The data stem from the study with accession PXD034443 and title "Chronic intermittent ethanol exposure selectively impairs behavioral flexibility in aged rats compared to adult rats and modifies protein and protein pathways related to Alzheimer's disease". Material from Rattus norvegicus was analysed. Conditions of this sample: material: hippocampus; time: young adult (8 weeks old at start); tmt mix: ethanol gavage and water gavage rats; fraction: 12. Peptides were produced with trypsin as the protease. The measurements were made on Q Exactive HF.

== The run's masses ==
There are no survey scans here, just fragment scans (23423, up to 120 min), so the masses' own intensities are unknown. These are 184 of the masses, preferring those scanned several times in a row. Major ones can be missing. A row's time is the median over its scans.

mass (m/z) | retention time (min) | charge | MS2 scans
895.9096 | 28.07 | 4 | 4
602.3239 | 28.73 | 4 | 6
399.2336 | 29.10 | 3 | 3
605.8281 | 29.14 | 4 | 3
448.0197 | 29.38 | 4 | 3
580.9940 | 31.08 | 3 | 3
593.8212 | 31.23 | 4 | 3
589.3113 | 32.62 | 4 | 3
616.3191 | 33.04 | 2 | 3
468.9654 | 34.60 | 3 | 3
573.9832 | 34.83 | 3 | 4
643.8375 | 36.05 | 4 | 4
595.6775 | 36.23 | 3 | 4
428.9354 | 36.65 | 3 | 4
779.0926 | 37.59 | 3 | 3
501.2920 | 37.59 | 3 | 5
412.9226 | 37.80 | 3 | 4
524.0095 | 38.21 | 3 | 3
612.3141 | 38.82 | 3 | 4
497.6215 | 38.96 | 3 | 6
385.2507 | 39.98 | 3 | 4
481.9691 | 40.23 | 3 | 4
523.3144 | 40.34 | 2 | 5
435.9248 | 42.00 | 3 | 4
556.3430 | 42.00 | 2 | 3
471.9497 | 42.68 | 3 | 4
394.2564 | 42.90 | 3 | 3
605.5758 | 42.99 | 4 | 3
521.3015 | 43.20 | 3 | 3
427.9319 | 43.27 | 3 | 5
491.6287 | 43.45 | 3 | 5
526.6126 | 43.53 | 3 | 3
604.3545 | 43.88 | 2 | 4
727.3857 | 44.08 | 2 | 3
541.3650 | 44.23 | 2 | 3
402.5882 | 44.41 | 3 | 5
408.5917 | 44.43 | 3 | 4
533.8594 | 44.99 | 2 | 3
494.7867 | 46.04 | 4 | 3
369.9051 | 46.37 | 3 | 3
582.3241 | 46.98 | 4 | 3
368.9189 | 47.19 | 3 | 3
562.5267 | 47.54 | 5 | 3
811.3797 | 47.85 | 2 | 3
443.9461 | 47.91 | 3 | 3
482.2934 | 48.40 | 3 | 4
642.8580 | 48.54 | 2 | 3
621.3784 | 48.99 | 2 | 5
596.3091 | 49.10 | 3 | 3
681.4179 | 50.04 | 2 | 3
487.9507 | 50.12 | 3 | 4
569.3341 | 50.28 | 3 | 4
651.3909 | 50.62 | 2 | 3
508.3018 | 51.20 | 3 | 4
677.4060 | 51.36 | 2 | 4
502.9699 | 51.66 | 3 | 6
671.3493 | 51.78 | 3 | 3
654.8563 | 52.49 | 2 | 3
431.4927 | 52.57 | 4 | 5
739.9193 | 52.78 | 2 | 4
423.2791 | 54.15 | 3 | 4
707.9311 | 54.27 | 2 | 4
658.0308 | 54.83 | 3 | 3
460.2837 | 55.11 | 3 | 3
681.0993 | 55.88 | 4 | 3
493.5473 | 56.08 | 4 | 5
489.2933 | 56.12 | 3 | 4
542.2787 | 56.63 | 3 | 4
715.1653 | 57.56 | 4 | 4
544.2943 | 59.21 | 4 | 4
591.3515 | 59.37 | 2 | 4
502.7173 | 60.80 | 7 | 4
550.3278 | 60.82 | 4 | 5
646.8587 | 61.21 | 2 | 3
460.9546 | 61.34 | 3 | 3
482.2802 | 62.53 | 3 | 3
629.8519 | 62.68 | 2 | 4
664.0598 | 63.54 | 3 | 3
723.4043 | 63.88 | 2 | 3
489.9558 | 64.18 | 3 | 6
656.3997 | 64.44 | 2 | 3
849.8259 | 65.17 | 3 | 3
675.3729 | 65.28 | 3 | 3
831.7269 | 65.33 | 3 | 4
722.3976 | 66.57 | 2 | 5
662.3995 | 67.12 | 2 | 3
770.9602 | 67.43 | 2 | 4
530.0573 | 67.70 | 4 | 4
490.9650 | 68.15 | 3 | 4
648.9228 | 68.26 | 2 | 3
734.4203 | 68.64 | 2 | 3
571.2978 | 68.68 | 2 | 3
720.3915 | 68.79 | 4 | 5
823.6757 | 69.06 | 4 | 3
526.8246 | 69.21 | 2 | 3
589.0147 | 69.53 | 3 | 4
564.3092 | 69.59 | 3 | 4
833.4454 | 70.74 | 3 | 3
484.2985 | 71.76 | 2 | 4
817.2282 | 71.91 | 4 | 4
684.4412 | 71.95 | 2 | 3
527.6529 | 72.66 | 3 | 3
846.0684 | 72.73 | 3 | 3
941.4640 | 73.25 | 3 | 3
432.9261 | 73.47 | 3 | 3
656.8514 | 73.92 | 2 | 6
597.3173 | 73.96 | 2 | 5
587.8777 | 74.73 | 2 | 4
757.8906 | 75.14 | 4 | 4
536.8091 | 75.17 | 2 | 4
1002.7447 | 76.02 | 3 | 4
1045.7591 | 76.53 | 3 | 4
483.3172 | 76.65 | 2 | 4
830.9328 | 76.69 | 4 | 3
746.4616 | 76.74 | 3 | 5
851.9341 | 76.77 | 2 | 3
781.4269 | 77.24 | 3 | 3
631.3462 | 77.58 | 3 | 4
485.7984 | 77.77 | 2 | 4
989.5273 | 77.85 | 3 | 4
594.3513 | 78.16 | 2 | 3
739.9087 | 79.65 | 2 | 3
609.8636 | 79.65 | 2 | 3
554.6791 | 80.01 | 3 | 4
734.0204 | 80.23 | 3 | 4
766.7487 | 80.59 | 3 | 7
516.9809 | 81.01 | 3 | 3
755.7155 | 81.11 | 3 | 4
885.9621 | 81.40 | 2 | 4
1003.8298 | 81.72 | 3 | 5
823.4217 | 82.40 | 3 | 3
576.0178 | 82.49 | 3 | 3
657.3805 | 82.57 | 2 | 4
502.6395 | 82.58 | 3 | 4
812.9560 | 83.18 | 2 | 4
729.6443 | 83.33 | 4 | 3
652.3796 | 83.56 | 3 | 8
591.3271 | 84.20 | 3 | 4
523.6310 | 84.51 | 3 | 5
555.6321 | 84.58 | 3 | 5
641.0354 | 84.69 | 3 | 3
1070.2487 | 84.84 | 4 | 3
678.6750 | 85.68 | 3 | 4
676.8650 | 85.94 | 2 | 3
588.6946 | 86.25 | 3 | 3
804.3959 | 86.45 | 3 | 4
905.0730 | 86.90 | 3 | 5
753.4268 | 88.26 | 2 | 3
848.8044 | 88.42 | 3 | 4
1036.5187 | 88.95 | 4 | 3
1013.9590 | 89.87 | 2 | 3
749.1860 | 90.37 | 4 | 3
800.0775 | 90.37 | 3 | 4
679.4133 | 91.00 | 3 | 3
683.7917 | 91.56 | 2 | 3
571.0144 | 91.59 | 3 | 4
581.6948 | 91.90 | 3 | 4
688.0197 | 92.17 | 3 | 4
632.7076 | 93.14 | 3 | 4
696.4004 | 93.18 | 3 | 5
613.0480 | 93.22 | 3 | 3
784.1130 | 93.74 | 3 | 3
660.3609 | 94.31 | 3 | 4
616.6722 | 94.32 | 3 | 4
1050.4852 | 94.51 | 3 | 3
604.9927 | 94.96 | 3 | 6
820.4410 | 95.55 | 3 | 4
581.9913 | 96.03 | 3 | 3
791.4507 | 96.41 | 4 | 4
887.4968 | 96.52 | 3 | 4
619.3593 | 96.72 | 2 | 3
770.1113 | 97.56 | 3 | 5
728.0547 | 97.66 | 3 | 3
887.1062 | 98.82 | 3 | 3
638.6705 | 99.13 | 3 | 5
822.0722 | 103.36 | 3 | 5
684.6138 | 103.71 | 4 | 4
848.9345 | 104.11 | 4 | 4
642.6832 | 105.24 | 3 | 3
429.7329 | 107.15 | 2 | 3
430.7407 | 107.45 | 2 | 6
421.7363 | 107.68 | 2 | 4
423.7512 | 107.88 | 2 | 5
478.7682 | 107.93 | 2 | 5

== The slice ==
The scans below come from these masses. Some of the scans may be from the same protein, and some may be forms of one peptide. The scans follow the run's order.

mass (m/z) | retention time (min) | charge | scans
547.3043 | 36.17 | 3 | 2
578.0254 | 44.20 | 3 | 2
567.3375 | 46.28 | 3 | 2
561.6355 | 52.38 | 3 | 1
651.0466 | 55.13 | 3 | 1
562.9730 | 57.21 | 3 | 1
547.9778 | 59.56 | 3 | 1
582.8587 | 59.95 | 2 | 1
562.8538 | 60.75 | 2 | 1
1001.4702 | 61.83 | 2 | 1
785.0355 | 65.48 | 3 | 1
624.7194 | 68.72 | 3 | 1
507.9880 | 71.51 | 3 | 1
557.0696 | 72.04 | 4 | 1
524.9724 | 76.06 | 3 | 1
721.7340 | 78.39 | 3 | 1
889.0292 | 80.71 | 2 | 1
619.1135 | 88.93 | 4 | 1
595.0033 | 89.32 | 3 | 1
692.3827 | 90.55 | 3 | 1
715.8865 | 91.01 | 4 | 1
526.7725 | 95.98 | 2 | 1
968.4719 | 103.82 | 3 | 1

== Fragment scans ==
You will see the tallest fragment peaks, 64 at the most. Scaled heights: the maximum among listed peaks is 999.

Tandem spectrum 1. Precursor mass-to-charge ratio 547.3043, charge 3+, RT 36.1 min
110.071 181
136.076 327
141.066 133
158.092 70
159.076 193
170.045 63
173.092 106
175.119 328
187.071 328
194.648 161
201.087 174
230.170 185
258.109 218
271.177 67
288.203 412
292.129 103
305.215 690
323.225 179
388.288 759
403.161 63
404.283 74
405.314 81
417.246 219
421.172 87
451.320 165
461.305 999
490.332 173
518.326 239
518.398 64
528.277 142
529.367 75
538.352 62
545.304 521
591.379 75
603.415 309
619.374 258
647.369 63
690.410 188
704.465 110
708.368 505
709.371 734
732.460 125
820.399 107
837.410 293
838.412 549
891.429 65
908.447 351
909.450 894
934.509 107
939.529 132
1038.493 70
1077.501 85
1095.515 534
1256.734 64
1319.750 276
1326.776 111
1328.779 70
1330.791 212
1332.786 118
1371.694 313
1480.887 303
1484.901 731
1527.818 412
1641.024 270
Ions assigned: 175.119 [y1]; 288.203 [y2]; 417.246 [y3]; 545.304 [y4]; 708.368 [y5]; 837.410 [y6]; 908.447 [y7]; 603.415 [b3]; 732.460 [b4]; 158.092 [y1-17]; 271.177 [y2-17]; 528.277 [y4-17]; 891.429 [y7-17]; 529.367 [b2-17]; 518.398 [a2]; 704.465 [a4]; 258.109 [internal GEA]; 403.161 [internal EYQ-18]; 421.172 [internal EYQ]; 619.374 [internal K[TMTpro]GE]; 690.410 [internal K[TMTpro]GEA]; 136.076 [immonium Y]; 305.215 [cleaved tag]
Top candidate: LK[TMTpro]GEAEYQEIR
P(correct): 99%
Source protein: Nectin-1 (Nectin1, A6J3U6)

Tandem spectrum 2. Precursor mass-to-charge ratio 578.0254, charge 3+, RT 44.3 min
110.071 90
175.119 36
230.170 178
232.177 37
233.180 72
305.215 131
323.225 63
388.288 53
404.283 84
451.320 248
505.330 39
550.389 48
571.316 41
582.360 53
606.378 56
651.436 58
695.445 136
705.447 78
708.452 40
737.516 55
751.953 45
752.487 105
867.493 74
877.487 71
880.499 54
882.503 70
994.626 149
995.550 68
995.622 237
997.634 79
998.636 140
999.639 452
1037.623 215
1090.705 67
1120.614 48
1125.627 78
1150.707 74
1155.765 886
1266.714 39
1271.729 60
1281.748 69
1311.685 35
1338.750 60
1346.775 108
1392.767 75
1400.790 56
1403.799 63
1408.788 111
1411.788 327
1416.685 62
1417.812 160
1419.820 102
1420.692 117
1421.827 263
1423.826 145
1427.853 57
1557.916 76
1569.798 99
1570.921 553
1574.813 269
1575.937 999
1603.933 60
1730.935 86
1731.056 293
Ions assigned: 451.320 [y1]; 582.360 [y2]; 695.445 [y3]; 867.493 [y5]; 995.550 [y6]; 737.516 [b1]; 1037.623 [b4]; 1150.707 [b5]; 1281.748 [b6]; 305.215 [cleaved tag]
Top candidate: [TMTpro]-K[TMTpro]QGDLMK[TMTpro]
P(correct): 90%
Source protein: Catenin alpha-1 (Ctnna1, Q5U302)

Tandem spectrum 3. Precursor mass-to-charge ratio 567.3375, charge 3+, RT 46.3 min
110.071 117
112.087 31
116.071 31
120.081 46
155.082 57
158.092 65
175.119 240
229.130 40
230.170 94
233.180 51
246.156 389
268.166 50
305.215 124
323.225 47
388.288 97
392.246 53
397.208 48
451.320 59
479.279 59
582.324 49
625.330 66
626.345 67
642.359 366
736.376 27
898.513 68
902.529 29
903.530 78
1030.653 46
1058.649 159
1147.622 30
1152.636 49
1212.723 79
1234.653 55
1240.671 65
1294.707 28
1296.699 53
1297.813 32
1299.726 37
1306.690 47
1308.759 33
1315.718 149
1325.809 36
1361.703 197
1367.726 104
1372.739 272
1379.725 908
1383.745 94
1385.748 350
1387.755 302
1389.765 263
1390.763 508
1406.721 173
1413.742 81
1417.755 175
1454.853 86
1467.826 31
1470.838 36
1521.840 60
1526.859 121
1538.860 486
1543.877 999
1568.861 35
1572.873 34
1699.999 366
Ions assigned: 175.119 [y1]; 246.156 [y2]; 642.359 [y6]; 1308.759 [y9]; 392.246 [b1]; 479.279 [b2]; 626.345 [b3]; 1058.649 [b4]; 1212.723 [b6]; 1325.809 [b7]; 1454.853 [b8]; 158.092 [y1-17]; 229.130 [y2-17]; 625.330 [y6-17]; 1030.653 [a4]; 1297.813 [a7]; 1699.999 [precursor]; 112.087 [immonium R-17]; 120.081 [immonium F]; 305.215 [cleaved tag]
Top candidate: [TMTpro]-SSFK[TMTpro]PGLEAR
P(correct): 99%
Source protein: SH3 and multiple ankyrin repeat domains protein 3 (Shank3, Q9JLU4)

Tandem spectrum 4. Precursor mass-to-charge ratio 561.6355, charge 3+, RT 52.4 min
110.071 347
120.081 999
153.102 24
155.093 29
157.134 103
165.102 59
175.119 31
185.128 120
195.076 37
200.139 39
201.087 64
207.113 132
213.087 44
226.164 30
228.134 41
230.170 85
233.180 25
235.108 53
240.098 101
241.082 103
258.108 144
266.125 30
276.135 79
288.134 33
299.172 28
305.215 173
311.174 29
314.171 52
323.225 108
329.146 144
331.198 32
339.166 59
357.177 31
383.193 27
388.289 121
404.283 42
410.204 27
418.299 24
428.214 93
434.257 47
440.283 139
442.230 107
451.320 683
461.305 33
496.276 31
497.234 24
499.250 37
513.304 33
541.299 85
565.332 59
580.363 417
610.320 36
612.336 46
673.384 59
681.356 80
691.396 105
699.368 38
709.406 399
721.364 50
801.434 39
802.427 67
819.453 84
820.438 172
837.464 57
Ions assigned: 451.320 [y1]; 226.164 [y1^2+]; 580.363 [y2]; 709.406 [y3]; 837.464 [y4]; 185.128 [b2]; 314.171 [b3]; 442.230 [b4]; 541.299 [b5]; 612.336 [b6]; 699.368 [b7]; 691.396 [y3-18]; 819.453 [y4-18]; 820.438 [y4-17]; 681.356 [b7-18]; 157.134 [a2]; 513.304 [a5]; 200.139 [internal QV-28]; 201.087 [internal AE]; 207.113 [internal SF-28]; 228.134 [internal QV]; 235.108 [internal SF]; 240.098 [internal EQ-18]; 258.108 [internal EQ]; 276.135 [internal FQ]; 299.172 [internal QVA]; 329.146 [internal AEQ]; 339.166 [internal EQV-18]; 357.177 [internal EQV]; 428.214 [internal AEQV]; 120.081 [immonium F]; 305.215 [cleaved tag]
Top candidate: IAEQVASFQEEK[TMTpro]
P(correct): 99%
Source protein: Catenin alpha-1 (Ctnna1, Q5U302)

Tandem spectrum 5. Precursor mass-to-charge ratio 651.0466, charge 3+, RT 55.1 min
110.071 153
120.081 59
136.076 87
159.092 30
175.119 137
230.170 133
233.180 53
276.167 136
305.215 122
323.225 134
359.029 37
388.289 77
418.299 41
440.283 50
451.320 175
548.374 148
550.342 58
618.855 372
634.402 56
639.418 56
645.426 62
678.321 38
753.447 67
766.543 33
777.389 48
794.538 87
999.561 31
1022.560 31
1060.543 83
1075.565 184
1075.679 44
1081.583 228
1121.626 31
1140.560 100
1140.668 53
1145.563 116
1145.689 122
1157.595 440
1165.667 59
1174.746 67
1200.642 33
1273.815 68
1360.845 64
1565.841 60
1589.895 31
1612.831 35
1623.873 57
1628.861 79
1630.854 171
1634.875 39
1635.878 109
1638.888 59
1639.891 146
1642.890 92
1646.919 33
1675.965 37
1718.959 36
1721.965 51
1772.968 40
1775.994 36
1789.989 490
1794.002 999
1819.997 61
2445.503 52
Ions assigned: 175.119 [y1]; 276.167 [y2]; 678.321 [y5]; 777.389 [y6]; 1060.543 [y9]; 1157.595 [y10]; 1589.895 [y11]; 794.538 [b2]; 1075.679 [b5]; 1174.746 [b6]; 1273.815 [b7]; 1360.845 [b8]; 1675.965 [b10]; 1140.560 [y10-17]; 766.543 [a2]; 159.092 [immonium W]; 305.215 [cleaved tag]
Top candidate: [TMTpro]-GK[TMTpro]PPSVVSWETR
P(correct): 99%
Source protein: Nectin-1 (Nectin1, A6J3U6)

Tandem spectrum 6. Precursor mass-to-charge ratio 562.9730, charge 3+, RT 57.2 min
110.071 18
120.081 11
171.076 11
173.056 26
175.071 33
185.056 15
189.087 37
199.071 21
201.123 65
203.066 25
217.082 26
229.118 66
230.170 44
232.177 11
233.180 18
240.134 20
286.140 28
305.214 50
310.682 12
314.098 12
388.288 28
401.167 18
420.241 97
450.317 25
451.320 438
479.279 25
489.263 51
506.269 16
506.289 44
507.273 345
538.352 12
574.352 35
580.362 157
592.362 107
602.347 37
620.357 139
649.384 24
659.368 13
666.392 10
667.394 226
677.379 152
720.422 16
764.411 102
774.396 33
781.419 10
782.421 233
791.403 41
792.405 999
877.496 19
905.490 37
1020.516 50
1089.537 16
Ions assigned: 451.320 [y1]; 580.362 [y2]; 667.394 [y3]; 782.421 [y4]; 420.241 [b1]; 507.273 [b2]; 620.357 [b3]; 677.379 [b4]; 792.405 [b5]; 905.490 [b6]; 1020.516 [b7]; 649.384 [y3-18]; 764.411 [y4-18]; 877.496 [y5-18]; 489.263 [b2-18]; 602.347 [b3-18]; 659.368 [b4-18]; 774.396 [b5-18]; 1089.537 [b8-18]; 479.279 [a2]; 592.362 [a3]; 173.056 [internal GD]; 175.071 [internal DS-28]; 185.056 [internal DS-18]; 189.087 [internal SE-28]; 199.071 [internal SE-18]; 201.123 [internal SI]; 203.066 [internal DS]; 217.082 [internal SE]; 229.118 [internal DI]; 286.140 [internal IGD]; 401.167 [internal GDID]; 305.214 [cleaved tag]
Top candidate: [TMTpro]-DSIGDIDSEK[TMTpro]
P(correct): 99%
Source protein: DDHD domain containing 2 (Ddhd2, D3ZJ91)

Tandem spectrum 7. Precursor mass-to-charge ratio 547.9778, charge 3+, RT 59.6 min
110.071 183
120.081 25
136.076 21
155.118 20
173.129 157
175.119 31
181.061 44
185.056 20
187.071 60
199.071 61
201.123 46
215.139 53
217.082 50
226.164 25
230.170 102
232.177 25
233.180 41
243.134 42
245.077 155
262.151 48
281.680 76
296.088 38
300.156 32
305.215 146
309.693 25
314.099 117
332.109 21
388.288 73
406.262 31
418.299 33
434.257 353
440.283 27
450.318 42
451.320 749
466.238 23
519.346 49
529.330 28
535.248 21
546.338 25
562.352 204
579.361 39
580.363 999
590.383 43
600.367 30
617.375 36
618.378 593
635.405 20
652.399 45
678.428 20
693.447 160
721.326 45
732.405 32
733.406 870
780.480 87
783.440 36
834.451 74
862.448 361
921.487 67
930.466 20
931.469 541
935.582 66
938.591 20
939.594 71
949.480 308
Ions assigned: 451.320 [y1]; 226.164 [y1^2+]; 580.363 [y2]; 693.447 [y3]; 780.480 [y4]; 434.257 [b1]; 618.378 [b3]; 733.406 [b4]; 862.448 [b5]; 949.480 [b6]; 562.352 [y2-18]; 281.680 [y2-18^2+]; 529.330 [b2-18]; 600.367 [b3-18]; 931.469 [b6-18]; 406.262 [a1]; 519.346 [a2]; 590.383 [a3]; 834.451 [a5]; 921.487 [a6]; 173.129 [internal SL-28]; 187.071 [internal AD]; 199.071 [internal ES-18]; 201.123 [internal SL]; 215.139 [internal LE-28]; 217.082 [internal ES]; 243.134 [internal LE]; 245.077 [internal DE]; 300.156 [internal LAD]; 314.099 [internal DES-18]; 332.109 [internal DES]; 305.215 [cleaved tag]
Top candidate: [TMTpro]-ELADESLEK[TMTpro]
P(correct): 99%
Source protein: Propionate--CoA ligase (Acss2, A0A8I6GJ11)

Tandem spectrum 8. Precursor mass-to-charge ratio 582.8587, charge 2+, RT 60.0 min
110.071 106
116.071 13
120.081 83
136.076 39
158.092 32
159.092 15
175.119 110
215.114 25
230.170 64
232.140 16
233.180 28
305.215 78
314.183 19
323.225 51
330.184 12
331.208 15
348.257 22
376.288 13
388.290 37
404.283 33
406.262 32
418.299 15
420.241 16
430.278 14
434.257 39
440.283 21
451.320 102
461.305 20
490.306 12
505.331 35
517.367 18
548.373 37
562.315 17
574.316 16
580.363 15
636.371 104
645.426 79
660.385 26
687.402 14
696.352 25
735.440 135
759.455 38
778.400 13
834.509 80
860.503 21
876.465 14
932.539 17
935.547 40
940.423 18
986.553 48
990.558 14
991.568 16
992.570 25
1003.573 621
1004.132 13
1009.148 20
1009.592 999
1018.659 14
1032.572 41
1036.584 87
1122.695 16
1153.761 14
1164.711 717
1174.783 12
Ions assigned: 175.119 [y1]; 232.140 [y2]; 331.208 [y3]; 430.278 [y4]; 660.385 [y6]; 759.455 [y7]; 406.262 [b1]; 505.331 [b2]; 636.371 [b3]; 735.440 [b4]; 834.509 [b5]; 158.092 [y1-17]; 215.114 [y2-17]; 314.183 [y3-17]; 1164.711 [precursor]; 305.215 [cleaved tag]
Top candidate: [TMTpro]-TVMVVVGR
P(correct): 99%
Source protein: Ganglioside-induced differentiation-associated-protein 2 (Gdap2, Q66H63)

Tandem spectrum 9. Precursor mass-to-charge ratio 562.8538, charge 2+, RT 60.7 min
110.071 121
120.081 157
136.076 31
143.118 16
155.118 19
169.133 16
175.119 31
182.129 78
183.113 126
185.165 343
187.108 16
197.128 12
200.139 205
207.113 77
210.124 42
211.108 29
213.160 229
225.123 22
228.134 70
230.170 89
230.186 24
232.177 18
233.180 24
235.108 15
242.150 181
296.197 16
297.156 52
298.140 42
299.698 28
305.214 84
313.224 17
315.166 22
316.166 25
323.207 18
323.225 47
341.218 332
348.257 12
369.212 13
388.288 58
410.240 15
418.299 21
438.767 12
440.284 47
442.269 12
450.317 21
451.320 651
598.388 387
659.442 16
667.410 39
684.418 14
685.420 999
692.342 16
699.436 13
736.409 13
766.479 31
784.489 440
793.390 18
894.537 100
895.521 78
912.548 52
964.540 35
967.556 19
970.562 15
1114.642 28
Ions assigned: 451.320 [y1]; 598.388 [y2]; 685.420 [y3]; 784.489 [y4]; 912.548 [y5]; 213.160 [b2]; 341.218 [b3]; 440.284 [b4]; 667.410 [y3-18]; 766.479 [y4-18]; 894.537 [y5-18]; 895.521 [y5-17]; 323.207 [b3-18]; 185.165 [a2]; 313.224 [a3]; 187.108 [internal VS]; 200.139 [internal QV-28]; 207.113 [internal SF-28]; 228.134 [internal QV]; 235.108 [internal SF]; 242.150 [internal LQ]; 297.156 [internal QVS-18]; 315.166 [internal QVS]; 120.081 [immonium F]; 305.214 [cleaved tag]
Top candidate: VLQVSFK[TMTpro]
P(correct): 99%
Source protein: ELAV-like protein 4 (Elavl4, O09032) (or a close relative)

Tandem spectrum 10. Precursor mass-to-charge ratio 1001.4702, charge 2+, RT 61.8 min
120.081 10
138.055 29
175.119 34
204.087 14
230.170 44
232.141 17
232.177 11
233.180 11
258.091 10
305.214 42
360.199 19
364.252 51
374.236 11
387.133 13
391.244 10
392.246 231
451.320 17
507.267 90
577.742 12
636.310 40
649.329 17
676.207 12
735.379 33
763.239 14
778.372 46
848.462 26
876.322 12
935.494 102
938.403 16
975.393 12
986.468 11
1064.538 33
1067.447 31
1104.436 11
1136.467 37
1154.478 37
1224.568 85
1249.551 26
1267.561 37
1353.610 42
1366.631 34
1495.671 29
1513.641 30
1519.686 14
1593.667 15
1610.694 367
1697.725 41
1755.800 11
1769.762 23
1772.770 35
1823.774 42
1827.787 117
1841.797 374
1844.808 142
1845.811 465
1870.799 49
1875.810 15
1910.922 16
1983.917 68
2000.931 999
Ions assigned: 175.119 [y1]; 232.141 [y2]; 360.199 [y3]; 507.267 [y4]; 636.310 [y5]; 735.379 [y6]; 848.462 [y7]; 935.494 [y8]; 1064.538 [y9]; 1224.568 [y10]; 1353.610 [y11]; 1513.641 [y12]; 1610.694 [y13]; 392.246 [b1]; 649.329 [b3]; 778.372 [b4]; 938.403 [b5]; 1067.447 [b6]; 1154.478 [b7]; 1267.561 [b8]; 1366.631 [b9]; 1495.671 [b10]; 1593.667 [y13-17]; 1136.467 [b7-18]; 1249.551 [b8-18]; 364.252 [a1]; 387.133 [internal PC[Carbamidomethyl]E]; 676.207 [internal PC[Carbamidomethyl]EC[Carbamidomethyl]E]; 763.239 [internal PC[Carbamidomethyl]EC[Carbamidomethyl]ES]; 120.081 [immonium F]; 305.214 [cleaved tag]
Top candidate: [TMTpro]-SPC[Carbamidomethyl]EC[Carbamidomethyl]ESLVEFQGR
P(correct): 99%
Source protein: Matrilin-4 (Matn4_predicted, A6JX79)

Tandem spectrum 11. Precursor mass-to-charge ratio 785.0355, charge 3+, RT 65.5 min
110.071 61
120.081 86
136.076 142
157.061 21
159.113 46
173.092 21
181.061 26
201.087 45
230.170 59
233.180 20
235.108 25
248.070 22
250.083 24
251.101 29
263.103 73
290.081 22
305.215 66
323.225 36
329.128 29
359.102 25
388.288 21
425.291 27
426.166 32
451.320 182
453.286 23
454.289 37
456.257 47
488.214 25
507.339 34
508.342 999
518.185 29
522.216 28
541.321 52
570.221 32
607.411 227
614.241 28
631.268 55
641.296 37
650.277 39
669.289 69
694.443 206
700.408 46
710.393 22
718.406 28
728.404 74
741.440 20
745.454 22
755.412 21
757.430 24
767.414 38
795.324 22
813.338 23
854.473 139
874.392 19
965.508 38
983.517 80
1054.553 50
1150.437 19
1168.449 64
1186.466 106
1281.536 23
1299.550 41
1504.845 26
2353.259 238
Ions assigned: 451.320 [y1]; 508.342 [y2]; 607.411 [y3]; 694.443 [y4]; 854.473 [y5]; 983.517 [y6]; 1054.553 [y7]; 263.103 [b2]; 426.166 [b3]; 570.221 [b5]; 669.289 [b6]; 813.338 [b8]; 1186.466 [b12]; 1299.550 [b13]; 965.508 [y6-18]; 795.324 [b8-18]; 1168.449 [b12-18]; 1281.536 [b13-18]; 235.108 [a2]; 641.296 [a6]; 173.092 [internal AE-28]; 201.087 [internal AE]; 248.070 [internal C[Carbamidomethyl]S]; 251.101 [internal YS]; 290.081 [internal EC[Carbamidomethyl]]; 120.081 [immonium F]; 136.076 [immonium Y]; 305.215 [cleaved tag]
Top candidate: FDYSGVGSSDGNLAEC[Carbamidomethyl]SVGK[TMTpro]
P(correct): 99%
Source protein: Palmitoyl-protein thioesterase ABHD10, mitochondrial (Abhd10, Q5I0K5)

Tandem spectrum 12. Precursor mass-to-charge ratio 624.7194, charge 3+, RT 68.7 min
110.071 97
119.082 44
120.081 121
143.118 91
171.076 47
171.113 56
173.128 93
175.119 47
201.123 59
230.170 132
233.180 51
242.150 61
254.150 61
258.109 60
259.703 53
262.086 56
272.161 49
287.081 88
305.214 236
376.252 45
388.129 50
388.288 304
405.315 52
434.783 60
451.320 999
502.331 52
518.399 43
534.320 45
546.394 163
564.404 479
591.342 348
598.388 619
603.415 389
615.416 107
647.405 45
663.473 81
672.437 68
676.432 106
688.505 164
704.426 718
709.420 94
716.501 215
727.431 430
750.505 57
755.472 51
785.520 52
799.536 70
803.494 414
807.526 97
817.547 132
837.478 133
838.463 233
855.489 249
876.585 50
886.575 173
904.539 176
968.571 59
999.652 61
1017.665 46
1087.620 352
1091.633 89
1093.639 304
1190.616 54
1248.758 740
Ions assigned: 451.320 [y1]; 598.388 [y2]; 727.431 [y3]; 855.489 [y4]; 968.571 [y5]; 546.394 [b2]; 603.415 [b3]; 716.501 [b4]; 817.547 [b5]; 1017.665 [b7]; 709.420 [y3-18]; 837.478 [y4-18]; 838.463 [y4-17]; 799.536 [b5-18]; 886.575 [b6-18]; 999.652 [b7-18]; 405.315 [a1]; 518.399 [a2]; 688.505 [a4]; 254.150 [internal GIT-18]; 272.161 [internal GIT]; 120.081 [immonium F]; 305.214 [cleaved tag]
Top candidate: K[TMTpro]LGITSLQEFK[TMTpro]
P(correct): 95%
Source protein: Tumor protein D52 (Tpd52, A0ABK0LBP7)

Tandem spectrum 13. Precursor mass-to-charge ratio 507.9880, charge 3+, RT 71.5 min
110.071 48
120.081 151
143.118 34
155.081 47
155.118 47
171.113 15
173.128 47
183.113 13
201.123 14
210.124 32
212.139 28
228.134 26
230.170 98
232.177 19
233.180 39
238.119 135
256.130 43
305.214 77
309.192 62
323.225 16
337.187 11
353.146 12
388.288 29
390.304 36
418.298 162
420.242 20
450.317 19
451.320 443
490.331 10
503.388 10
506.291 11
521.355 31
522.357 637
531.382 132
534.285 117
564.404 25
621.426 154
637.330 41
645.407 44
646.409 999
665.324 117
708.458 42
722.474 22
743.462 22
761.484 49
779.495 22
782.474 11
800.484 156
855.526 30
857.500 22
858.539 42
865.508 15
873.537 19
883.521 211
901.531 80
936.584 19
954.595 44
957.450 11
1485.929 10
Ions assigned: 451.320 [y1]; 522.357 [y2]; 621.426 [y3]; 722.474 [y4]; 779.495 [y5]; 418.298 [b1]; 531.382 [b2]; 646.409 [b3]; 743.462 [b4]; 800.484 [b5]; 901.531 [b6]; 761.484 [y5-18]; 858.539 [y6-18]; 782.474 [b5-18]; 883.521 [b6-18]; 390.304 [a1]; 503.388 [a2]; 873.537 [a6]; 143.118 [internal VA-28]; 155.081 [internal PG]; 171.113 [internal VA]; 173.128 [internal TV-28]; 183.113 [internal TV-18]; 201.123 [internal TV]; 238.119 [internal PGT-18]; 256.130 [internal PGT]; 305.214 [cleaved tag]
Top candidate: [TMTpro]-LLDPGTVAK[TMTpro]
P(correct): 99%
Source protein: U8 snoRNA-decapping enzyme (Nudt16, B2RYV2)

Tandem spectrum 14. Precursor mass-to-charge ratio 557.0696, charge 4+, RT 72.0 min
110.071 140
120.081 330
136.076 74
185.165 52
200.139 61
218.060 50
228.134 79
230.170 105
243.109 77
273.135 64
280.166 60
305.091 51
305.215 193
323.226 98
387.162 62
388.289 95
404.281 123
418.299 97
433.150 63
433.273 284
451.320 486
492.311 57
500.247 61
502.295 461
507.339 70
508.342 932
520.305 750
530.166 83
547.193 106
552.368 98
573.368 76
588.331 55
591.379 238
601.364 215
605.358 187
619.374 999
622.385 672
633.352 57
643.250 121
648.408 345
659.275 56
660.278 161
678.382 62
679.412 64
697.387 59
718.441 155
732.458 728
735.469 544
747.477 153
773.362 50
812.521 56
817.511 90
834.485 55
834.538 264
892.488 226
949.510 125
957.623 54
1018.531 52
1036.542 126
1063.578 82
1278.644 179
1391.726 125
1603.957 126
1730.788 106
Ions assigned: 451.320 [y1]; 508.342 [y2]; 622.385 [y3]; 735.469 [y4]; 834.538 [y5]; 433.273 [b1]; 520.305 [b2]; 619.374 [b3]; 732.458 [b4]; 892.488 [b5]; 949.510 [b6]; 1036.542 [b7]; 1278.644 [b9]; 1391.726 [b10]; 605.358 [y3-17]; 718.441 [y4-17]; 817.511 [y5-17]; 502.295 [b2-18]; 601.364 [b3-18]; 1018.531 [b7-18]; 492.311 [a2]; 591.379 [a3]; 200.139 [internal NI-28]; 218.060 [internal C[Carbamidomethyl]G]; 228.134 [internal NI]; 243.109 [internal QN]; 305.091 [internal C[Carbamidomethyl]GS]; 387.162 [internal GSQN]; 433.150 [internal C[Carbamidomethyl]GSQ]; 305.215 [cleaved tag]
Top candidate: [TMTpro]-QSVLC[Carbamidomethyl]GSQNIVLNGK[TMTpro]
P(correct): 99%
Source protein: Dynactin subunit 5 (Dctn5, A0A8I6A5Z1)

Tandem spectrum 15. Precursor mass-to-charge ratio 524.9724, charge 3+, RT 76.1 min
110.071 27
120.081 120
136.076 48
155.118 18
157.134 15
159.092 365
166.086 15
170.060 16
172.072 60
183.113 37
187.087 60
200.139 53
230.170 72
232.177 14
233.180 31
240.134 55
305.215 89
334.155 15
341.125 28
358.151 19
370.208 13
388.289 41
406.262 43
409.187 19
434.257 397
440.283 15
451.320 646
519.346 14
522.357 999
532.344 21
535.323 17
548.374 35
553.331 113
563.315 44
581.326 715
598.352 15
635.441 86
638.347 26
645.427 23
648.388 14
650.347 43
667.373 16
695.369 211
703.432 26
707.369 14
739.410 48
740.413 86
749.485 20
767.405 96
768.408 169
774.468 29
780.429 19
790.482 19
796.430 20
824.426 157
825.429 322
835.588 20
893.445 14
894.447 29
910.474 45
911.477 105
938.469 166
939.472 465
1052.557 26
Ions assigned: 451.320 [y1]; 522.357 [y2]; 635.441 [y3]; 749.485 [y4]; 434.257 [b1]; 581.326 [b2]; 767.405 [b3]; 824.426 [b4]; 938.469 [b5]; 563.315 [b2-18]; 406.262 [a1]; 553.331 [a2]; 739.410 [a3]; 796.430 [a4]; 910.474 [a5]; 172.072 [internal GN]; 334.155 [internal FW]; 358.151 [internal WGN]; 120.081 [immonium F]; 159.092 [immonium W]; 305.215 [cleaved tag]
Top candidate: [TMTpro]-EFWGNIAK[TMTpro]
P(correct): 99%
Source protein: Propionate--CoA ligase (Acss2, A0A8I6GJ11)

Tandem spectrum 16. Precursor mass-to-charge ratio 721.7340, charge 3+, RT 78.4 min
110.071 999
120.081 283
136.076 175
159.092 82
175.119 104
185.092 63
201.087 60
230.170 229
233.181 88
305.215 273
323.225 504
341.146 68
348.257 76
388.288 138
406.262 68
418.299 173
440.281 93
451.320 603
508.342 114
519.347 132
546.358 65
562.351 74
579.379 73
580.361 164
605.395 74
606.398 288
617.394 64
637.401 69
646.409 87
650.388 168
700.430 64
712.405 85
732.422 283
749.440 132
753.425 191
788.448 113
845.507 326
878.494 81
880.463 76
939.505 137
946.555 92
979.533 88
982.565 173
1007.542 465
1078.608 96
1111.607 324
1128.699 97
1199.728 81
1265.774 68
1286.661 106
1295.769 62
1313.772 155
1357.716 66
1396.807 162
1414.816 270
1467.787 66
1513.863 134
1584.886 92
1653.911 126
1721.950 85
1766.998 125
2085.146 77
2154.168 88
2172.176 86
Ions assigned: 451.320 [y1]; 753.425 [y4]; 939.505 [y5]; 418.299 [b1]; 732.422 [b4]; 845.507 [b5]; 982.565 [b6]; 1111.607 [b7]; 1467.787 [b10]; 110.071 [immonium H]; 159.092 [immonium W]; 305.215 [cleaved tag]
Top candidate: [TMTpro]-LAENIHELWGMNK[TMTpro]
P(correct): 99%
Source protein: Ryanodine receptor 3 (Ryr3, A0ABK0LPH6)

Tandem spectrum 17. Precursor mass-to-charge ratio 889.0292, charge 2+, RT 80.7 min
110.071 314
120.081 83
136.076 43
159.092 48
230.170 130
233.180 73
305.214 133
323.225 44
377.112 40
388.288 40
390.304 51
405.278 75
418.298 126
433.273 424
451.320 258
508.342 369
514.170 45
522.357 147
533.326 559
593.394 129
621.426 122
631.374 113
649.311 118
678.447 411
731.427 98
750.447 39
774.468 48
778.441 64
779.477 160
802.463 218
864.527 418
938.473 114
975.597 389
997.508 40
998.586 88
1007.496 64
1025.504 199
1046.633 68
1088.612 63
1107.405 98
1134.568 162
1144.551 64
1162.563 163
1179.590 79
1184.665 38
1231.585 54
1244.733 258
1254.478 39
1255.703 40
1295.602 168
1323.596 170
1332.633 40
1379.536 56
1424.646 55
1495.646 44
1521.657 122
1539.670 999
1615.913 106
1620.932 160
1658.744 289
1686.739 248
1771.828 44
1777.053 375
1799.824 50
Ions assigned: 451.320 [y1]; 522.357 [y2]; 593.394 [y3]; 779.477 [y4]; 975.597 [y6]; 1046.633 [y7]; 1244.733 [y9]; 418.298 [b1]; 533.326 [b2]; 731.427 [b4]; 802.463 [b5]; 998.586 [b7]; 1184.665 [b8]; 1255.703 [b9]; 390.304 [a1]; 774.468 [a5]; 1777.053 [precursor]; 159.092 [immonium W]; 305.214 [cleaved tag]
Top candidate: [TMTpro]-LDPTAPVWAAK[TMTpro]
P(correct): 99%
Source protein: SH3 and multiple ankyrin repeat domains protein 3 (Shank3, Q9JLU4)
Looks chimeric with: [TMTpro]-QPTFC[Carbamidomethyl]SHC[Carbamidomethyl]TDFIWGIGK[TMTpro], charge 3, m/z 888.12; its peaks: 508.342 [y2]; 621.426 [y3]; 631.374 [b3]; 678.447 [y4]; 778.441 [b4]; 864.527 [y5]; 938.473 [b5]; 1025.504 [b6]; 1162.563 [b7]

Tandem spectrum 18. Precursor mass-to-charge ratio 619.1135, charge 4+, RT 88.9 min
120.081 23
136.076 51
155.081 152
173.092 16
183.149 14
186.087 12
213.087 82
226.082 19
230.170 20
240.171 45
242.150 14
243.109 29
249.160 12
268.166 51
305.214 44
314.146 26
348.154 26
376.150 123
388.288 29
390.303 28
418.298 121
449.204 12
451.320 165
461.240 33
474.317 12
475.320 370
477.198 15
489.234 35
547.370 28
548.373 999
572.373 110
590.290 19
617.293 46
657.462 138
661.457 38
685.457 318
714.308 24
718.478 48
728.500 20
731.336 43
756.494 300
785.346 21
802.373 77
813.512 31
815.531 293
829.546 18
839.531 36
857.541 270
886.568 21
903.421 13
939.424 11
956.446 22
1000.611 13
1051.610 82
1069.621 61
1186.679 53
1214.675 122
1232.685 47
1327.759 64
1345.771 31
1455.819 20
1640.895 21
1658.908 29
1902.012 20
Ions assigned: 451.320 [y1]; 548.373 [y2]; 661.457 [y3]; 718.478 [y4]; 815.531 [y5]; 886.568 [y6]; 1000.611 [y7]; 418.298 [b1]; 475.320 [b2]; 572.373 [b3]; 685.457 [b4]; 756.494 [b5]; 857.541 [b6]; 1069.621 [b8]; 1232.685 [b9]; 1345.771 [b10]; 1658.908 [b13]; 839.531 [b6-18]; 1051.610 [b8-18]; 1214.675 [b9-18]; 1327.759 [b10-18]; 1455.819 [b11-18]; 1640.895 [b13-18]; 390.303 [a1]; 657.462 [a4]; 728.500 [a5]; 829.546 [a6]; 155.081 [internal GP]; 173.092 [internal AT]; 186.087 [internal NA]; 213.087 [internal PD]; 242.150 [internal IQ]; 243.109 [internal QN]; 268.166 [internal GPI]; 314.146 [internal QNA]; 376.150 [internal PDY]; 477.198 [internal TPDY]; 489.234 [internal PDYI]; 617.293 [internal PDYIQ]; 731.336 [internal PDYIQN]; 136.076 [immonium Y]; 305.214 [cleaved tag]
Top candidate: [TMTpro]-IGPIATPDYIQNAPGLPK[TMTpro]
P(correct): 99%
Source protein: Propionate--CoA ligase (Acss2, A0A8I6GJ11)

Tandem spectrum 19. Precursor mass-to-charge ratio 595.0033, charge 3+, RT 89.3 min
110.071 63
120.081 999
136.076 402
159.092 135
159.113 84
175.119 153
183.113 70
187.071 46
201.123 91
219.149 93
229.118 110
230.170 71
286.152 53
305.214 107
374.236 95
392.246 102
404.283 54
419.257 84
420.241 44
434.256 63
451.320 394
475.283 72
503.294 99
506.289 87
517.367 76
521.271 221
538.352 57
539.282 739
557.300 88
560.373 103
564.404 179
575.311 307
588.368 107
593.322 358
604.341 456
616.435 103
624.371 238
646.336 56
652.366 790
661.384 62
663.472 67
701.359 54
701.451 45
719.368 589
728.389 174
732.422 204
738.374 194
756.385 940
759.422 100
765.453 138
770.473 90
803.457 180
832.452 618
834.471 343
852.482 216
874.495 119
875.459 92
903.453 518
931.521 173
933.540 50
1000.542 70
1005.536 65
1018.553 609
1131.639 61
Ions assigned: 175.119 [y1]; 503.294 [y4]; 604.341 [y5]; 719.368 [y6]; 832.452 [y7]; 931.521 [y8]; 1018.553 [y9]; 1131.639 [y10]; 392.246 [b1]; 539.282 [b2]; 652.366 [b3]; 765.453 [b4]; 852.482 [b5]; 286.152 [y2-17]; 701.359 [y6-18]; 1000.542 [y9-18]; 475.283 [b2-64]; 521.271 [b2-18]; 588.368 [b3-64]; 701.451 [b4-64]; 834.471 [b5-18]; 933.540 [b6-18]; 624.371 [a3]; 183.113 [internal LS-18]; 201.123 [internal LS]; 229.118 [internal LD]; 305.214 [cleaved tag]
Top candidate: [TMTpro]-SM[Oxidation]ILSVLDTSLQR
P(correct): 99%
Source protein: SH3 and multiple ankyrin repeat domains protein 3 (Shank3, Q9JLU4)

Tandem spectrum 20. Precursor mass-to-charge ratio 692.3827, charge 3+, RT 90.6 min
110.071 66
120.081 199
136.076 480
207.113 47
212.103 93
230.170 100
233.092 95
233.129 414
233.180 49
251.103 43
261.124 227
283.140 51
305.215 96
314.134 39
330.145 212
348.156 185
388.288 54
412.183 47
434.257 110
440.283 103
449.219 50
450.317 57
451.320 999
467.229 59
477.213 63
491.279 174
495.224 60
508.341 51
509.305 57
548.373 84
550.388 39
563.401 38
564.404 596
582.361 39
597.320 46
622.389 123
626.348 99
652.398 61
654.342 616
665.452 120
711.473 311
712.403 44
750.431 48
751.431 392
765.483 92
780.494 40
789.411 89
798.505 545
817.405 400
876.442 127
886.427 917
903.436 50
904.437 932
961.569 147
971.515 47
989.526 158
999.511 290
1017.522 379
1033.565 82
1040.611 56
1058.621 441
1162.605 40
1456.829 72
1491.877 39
Ions assigned: 451.320 [y1]; 564.404 [y2]; 711.473 [y3]; 798.505 [y4]; 961.569 [y5]; 1058.621 [y6]; 434.257 [b1]; 491.279 [b2]; 654.342 [b3]; 817.405 [b4]; 904.437 [b5]; 1017.522 [b6]; 780.494 [y4-18]; 1040.611 [y6-18]; 886.427 [b5-18]; 999.511 [b6-18]; 626.348 [a3]; 789.411 [a4]; 876.442 [a5]; 989.526 [a6]; 233.092 [internal YS-18]; 233.129 [internal PY-28]; 251.103 [internal YS]; 261.124 [internal PY]; 330.145 [internal PYS-18]; 348.156 [internal PYS]; 495.224 [internal PYSF]; 120.081 [immonium F]; 136.076 [immonium Y]; 305.215 [cleaved tag]
Top candidate: [TMTpro]-EGYYSIPYSFIK[TMTpro]
P(correct): 99%
Source protein: Palmitoyl-protein thioesterase ABHD10, mitochondrial (Abhd10, Q5I0K5)

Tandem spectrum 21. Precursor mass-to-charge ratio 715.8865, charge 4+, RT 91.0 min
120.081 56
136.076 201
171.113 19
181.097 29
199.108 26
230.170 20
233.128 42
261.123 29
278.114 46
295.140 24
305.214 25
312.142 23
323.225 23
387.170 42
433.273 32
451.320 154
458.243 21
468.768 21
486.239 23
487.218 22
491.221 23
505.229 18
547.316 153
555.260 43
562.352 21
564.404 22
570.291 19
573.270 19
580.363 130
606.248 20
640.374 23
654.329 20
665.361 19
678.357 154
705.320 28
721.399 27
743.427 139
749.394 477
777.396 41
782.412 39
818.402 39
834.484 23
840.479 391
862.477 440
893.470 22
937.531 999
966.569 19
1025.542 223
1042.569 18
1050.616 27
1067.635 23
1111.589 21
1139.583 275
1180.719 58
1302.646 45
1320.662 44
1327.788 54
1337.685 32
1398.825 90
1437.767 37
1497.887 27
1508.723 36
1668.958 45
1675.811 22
Ions assigned: 451.320 [y1]; 580.363 [y2]; 743.427 [y3]; 840.479 [y4]; 937.531 [y5]; 1050.616 [y6]; 433.273 [b1]; 547.316 [b2]; 678.357 [b3]; 749.394 [b4]; 862.477 [b5]; 1025.542 [b6]; 1139.583 [b7]; 1337.685 [b9]; 562.352 [y2-18]; 1320.662 [b9-17]; 1508.723 [b11-17]; 721.399 [a4]; 834.484 [a5]; 1111.589 [a7]; 171.113 [internal PT-28]; 181.097 [internal PT-18]; 199.108 [internal PT]; 233.128 [internal PY-28]; 261.123 [internal PY]; 278.114 [internal YN]; 387.170 [internal PTMG]; 486.239 [internal PTMGV]; 487.218 [internal PPYE]; 573.270 [internal PTMGVS]; 136.076 [immonium Y]; 305.214 [cleaved tag]
Top candidate: [TMTpro]-QNMAIYNPTMGVSVLPPYEK[TMTpro]
P(correct): 99%
Source protein: Nectin-1 (Nectin1, A6J3U6)

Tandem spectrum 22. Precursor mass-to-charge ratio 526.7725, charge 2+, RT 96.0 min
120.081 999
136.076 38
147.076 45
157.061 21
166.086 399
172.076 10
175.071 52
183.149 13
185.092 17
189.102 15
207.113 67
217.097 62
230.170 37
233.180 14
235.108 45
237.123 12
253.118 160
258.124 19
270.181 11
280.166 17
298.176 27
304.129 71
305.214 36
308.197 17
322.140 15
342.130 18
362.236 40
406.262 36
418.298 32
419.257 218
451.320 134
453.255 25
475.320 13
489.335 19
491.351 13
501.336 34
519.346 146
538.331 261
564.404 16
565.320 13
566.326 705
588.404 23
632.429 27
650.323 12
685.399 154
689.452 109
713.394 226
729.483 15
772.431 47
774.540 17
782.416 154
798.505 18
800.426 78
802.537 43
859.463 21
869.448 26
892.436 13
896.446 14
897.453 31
Ions assigned: 166.086 [y1]; 253.118 [y2]; 362.236 [b1]; 419.257 [b2]; 566.326 [b3]; 713.394 [b4]; 800.426 [b5]; 235.108 [y2-18]; 322.140 [y3-18]; 782.416 [b5-18]; 869.448 [b6-18]; 538.331 [a3]; 685.399 [a4]; 772.431 [a5]; 147.076 [internal SS-28]; 157.061 [internal SS-18]; 175.071 [internal SS]; 120.081 [immonium F]; 305.214 [cleaved tag]
Top candidate: [TMTpro]-GGFFSSF
P(correct): 99%
Source protein: Tyrosine-protein kinase (Abl2, F1M0N1)

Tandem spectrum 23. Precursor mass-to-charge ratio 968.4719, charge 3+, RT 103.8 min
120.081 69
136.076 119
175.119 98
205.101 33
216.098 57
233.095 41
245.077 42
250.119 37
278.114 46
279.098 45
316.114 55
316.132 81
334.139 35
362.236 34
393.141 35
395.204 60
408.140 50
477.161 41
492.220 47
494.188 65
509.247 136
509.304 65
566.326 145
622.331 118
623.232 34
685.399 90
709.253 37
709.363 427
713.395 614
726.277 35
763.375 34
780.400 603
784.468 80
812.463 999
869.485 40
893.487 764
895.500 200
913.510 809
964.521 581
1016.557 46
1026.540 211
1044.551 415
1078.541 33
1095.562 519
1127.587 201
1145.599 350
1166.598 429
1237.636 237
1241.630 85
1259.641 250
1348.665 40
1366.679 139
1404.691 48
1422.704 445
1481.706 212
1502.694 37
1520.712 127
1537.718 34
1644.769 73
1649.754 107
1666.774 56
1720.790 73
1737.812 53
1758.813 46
Ions assigned: 175.119 [y1]; 395.204 [y3]; 509.247 [y4]; 622.331 [y5]; 709.363 [y6]; 780.400 [y7]; 893.487 [y8]; 964.521 [y9]; 1095.562 [y10]; 1166.598 [y11]; 1237.636 [y12]; 1366.679 [y13]; 1481.706 [y14]; 1644.769 [y15]; 1758.813 [y16]; 362.236 [b1]; 509.304 [b2]; 566.326 [b3]; 713.395 [b4]; 812.463 [b5]; 913.510 [b6]; 1044.551 [b7]; 1145.599 [b8]; 1259.641 [b9]; 1422.704 [b10]; 1537.718 [b11]; 1666.774 [b12]; 1737.812 [b13]; 492.220 [y4-17]; 763.375 [y7-17]; 1078.541 [y10-17]; 1348.665 [y13-18]; 895.500 [b6-18]; 1026.540 [b7-18]; 1127.587 [b8-18]; 1241.630 [b9-18]; 1404.691 [b10-18]; 1520.712 [b11-17]; 1649.754 [b12-17]; 1720.790 [b13-17]; 685.399 [a4]; 784.468 [a5]; 1016.557 [a7]; 205.101 [internal TM-28]; 216.098 [internal TN]; 233.095 [internal TM]; 245.077 [internal DE]; 250.119 [internal NY-28]; 278.114 [internal NY]; 279.098 [internal YD]; 316.114 [internal DEA]; 393.141 [internal NYD]; 408.140 [internal YDE]; 494.188 [internal TNYD]; 120.081 [immonium F]; 136.076 [immonium Y]
Top candidate: [TMTpro]-GFGFVTMTNYDEAAMAIASLNGYR
P(correct): 99%
Source protein: ELAV-like protein 4 (Elavl4, O09032) (or a close relative)

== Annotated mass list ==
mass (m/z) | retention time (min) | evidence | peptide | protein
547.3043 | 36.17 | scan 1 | LK[TMTpro]GEAEYQEIR | Nectin1
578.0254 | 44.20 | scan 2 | [TMTpro]-K[TMTpro]QGDLMK[TMTpro] | Ctnna1
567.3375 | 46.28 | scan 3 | [TMTpro]-SSFK[TMTpro]PGLEAR | Shank3
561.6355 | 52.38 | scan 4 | IAEQVASFQEEK[TMTpro] | Ctnna1
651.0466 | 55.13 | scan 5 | [TMTpro]-GK[TMTpro]PPSVVSWETR | Nectin1
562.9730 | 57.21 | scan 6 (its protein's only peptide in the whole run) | [TMTpro]-DSIGDIDSEK[TMTpro] | Ddhd2 (rests on one peptide)
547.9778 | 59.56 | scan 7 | [TMTpro]-ELADESLEK[TMTpro] | Acss2
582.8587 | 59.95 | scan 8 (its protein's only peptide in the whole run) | [TMTpro]-TVMVVVGR | Gdap2 (rests on one peptide)
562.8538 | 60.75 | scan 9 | VLQVSFK[TMTpro] | Elavl4 (or a close relative)
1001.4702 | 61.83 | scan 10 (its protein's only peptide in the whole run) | [TMTpro]-SPC[Carbamidomethyl]EC[Carbamidomethyl]ESLVEFQGR | Matrilin-4 (A6JX79) (rests on one peptide)
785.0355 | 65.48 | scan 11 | FDYSGVGSSDGNLAEC[Carbamidomethyl]SVGK[TMTpro] | Abhd10
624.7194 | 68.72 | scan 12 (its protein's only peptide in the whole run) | K[TMTpro]LGITSLQEFK[TMTpro] | Tpd52 (rests on one peptide)
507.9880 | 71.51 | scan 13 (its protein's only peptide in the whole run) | [TMTpro]-LLDPGTVAK[TMTpro] | Nudt16 (rests on one peptide)
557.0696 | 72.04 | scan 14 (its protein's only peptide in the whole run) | [TMTpro]-QSVLC[Carbamidomethyl]GSQNIVLNGK[TMTpro] | Dctn5 (rests on one peptide)
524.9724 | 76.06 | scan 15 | [TMTpro]-EFWGNIAK[TMTpro] | Acss2
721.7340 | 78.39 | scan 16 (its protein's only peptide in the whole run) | [TMTpro]-LAENIHELWGMNK[TMTpro] | Ryr3 (rests on one peptide)
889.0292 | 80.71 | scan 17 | [TMTpro]-LDPTAPVWAAK[TMTpro] | Shank3
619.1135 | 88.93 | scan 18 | [TMTpro]-IGPIATPDYIQNAPGLPK[TMTpro] | Acss2
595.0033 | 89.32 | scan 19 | [TMTpro]-SM[Oxidation]ILSVLDTSLQR | Shank3
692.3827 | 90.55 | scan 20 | [TMTpro]-EGYYSIPYSFIK[TMTpro] | Abhd10
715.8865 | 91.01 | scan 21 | [TMTpro]-QNMAIYNPTMGVSVLPPYEK[TMTpro] | Nectin1
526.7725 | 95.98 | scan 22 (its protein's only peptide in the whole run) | [TMTpro]-GGFFSSF | Abl2 (rests on one peptide)
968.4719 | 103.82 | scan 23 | [TMTpro]-GFGFVTMTNYDEAAMAIASLNGYR | Elavl4 (or a close relative)

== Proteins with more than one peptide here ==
- Scans 1, 5 and 21: 3 peptides of Nectin-1 (Nectin1, A6J3U6). These scans cover residues 76-95 and 177-199 of its 515 residues.
- Scans 2 and 4: 2 peptides of Catenin alpha-1 (Ctnna1, Q5U302). These scans cover residues 113-119 and 700-711 of its 922 residues.
- Scans 3, 17 and 19: 3 peptides of SH3 and multiple ankyrin repeat domains protein 3 (Shank3, Q9JLU4). These scans cover residues 26-36, 853-862 and 1195-1207 of its 1740 residues.
- Scans 7, 15 and 18: 3 peptides of Propionate--CoA ligase (Acss2, A0A8I6GJ11). These scans cover residues 74-81, 242-250 and 666-683 of its 728 residues.
- Scans 9 and 23: 2 peptides of ELAV-like protein 4 (Elavl4, O09032). These scans cover residues 344-367 and 372-378 of its 385 residues. Each could also come from a close relative.
- Scans 11 and 20: 2 peptides of Palmitoyl-protein thioesterase ABHD10, mitochondrial (Abhd10, Q5I0K5). These scans cover residues 101-120 and 203-214 of its 297 residues.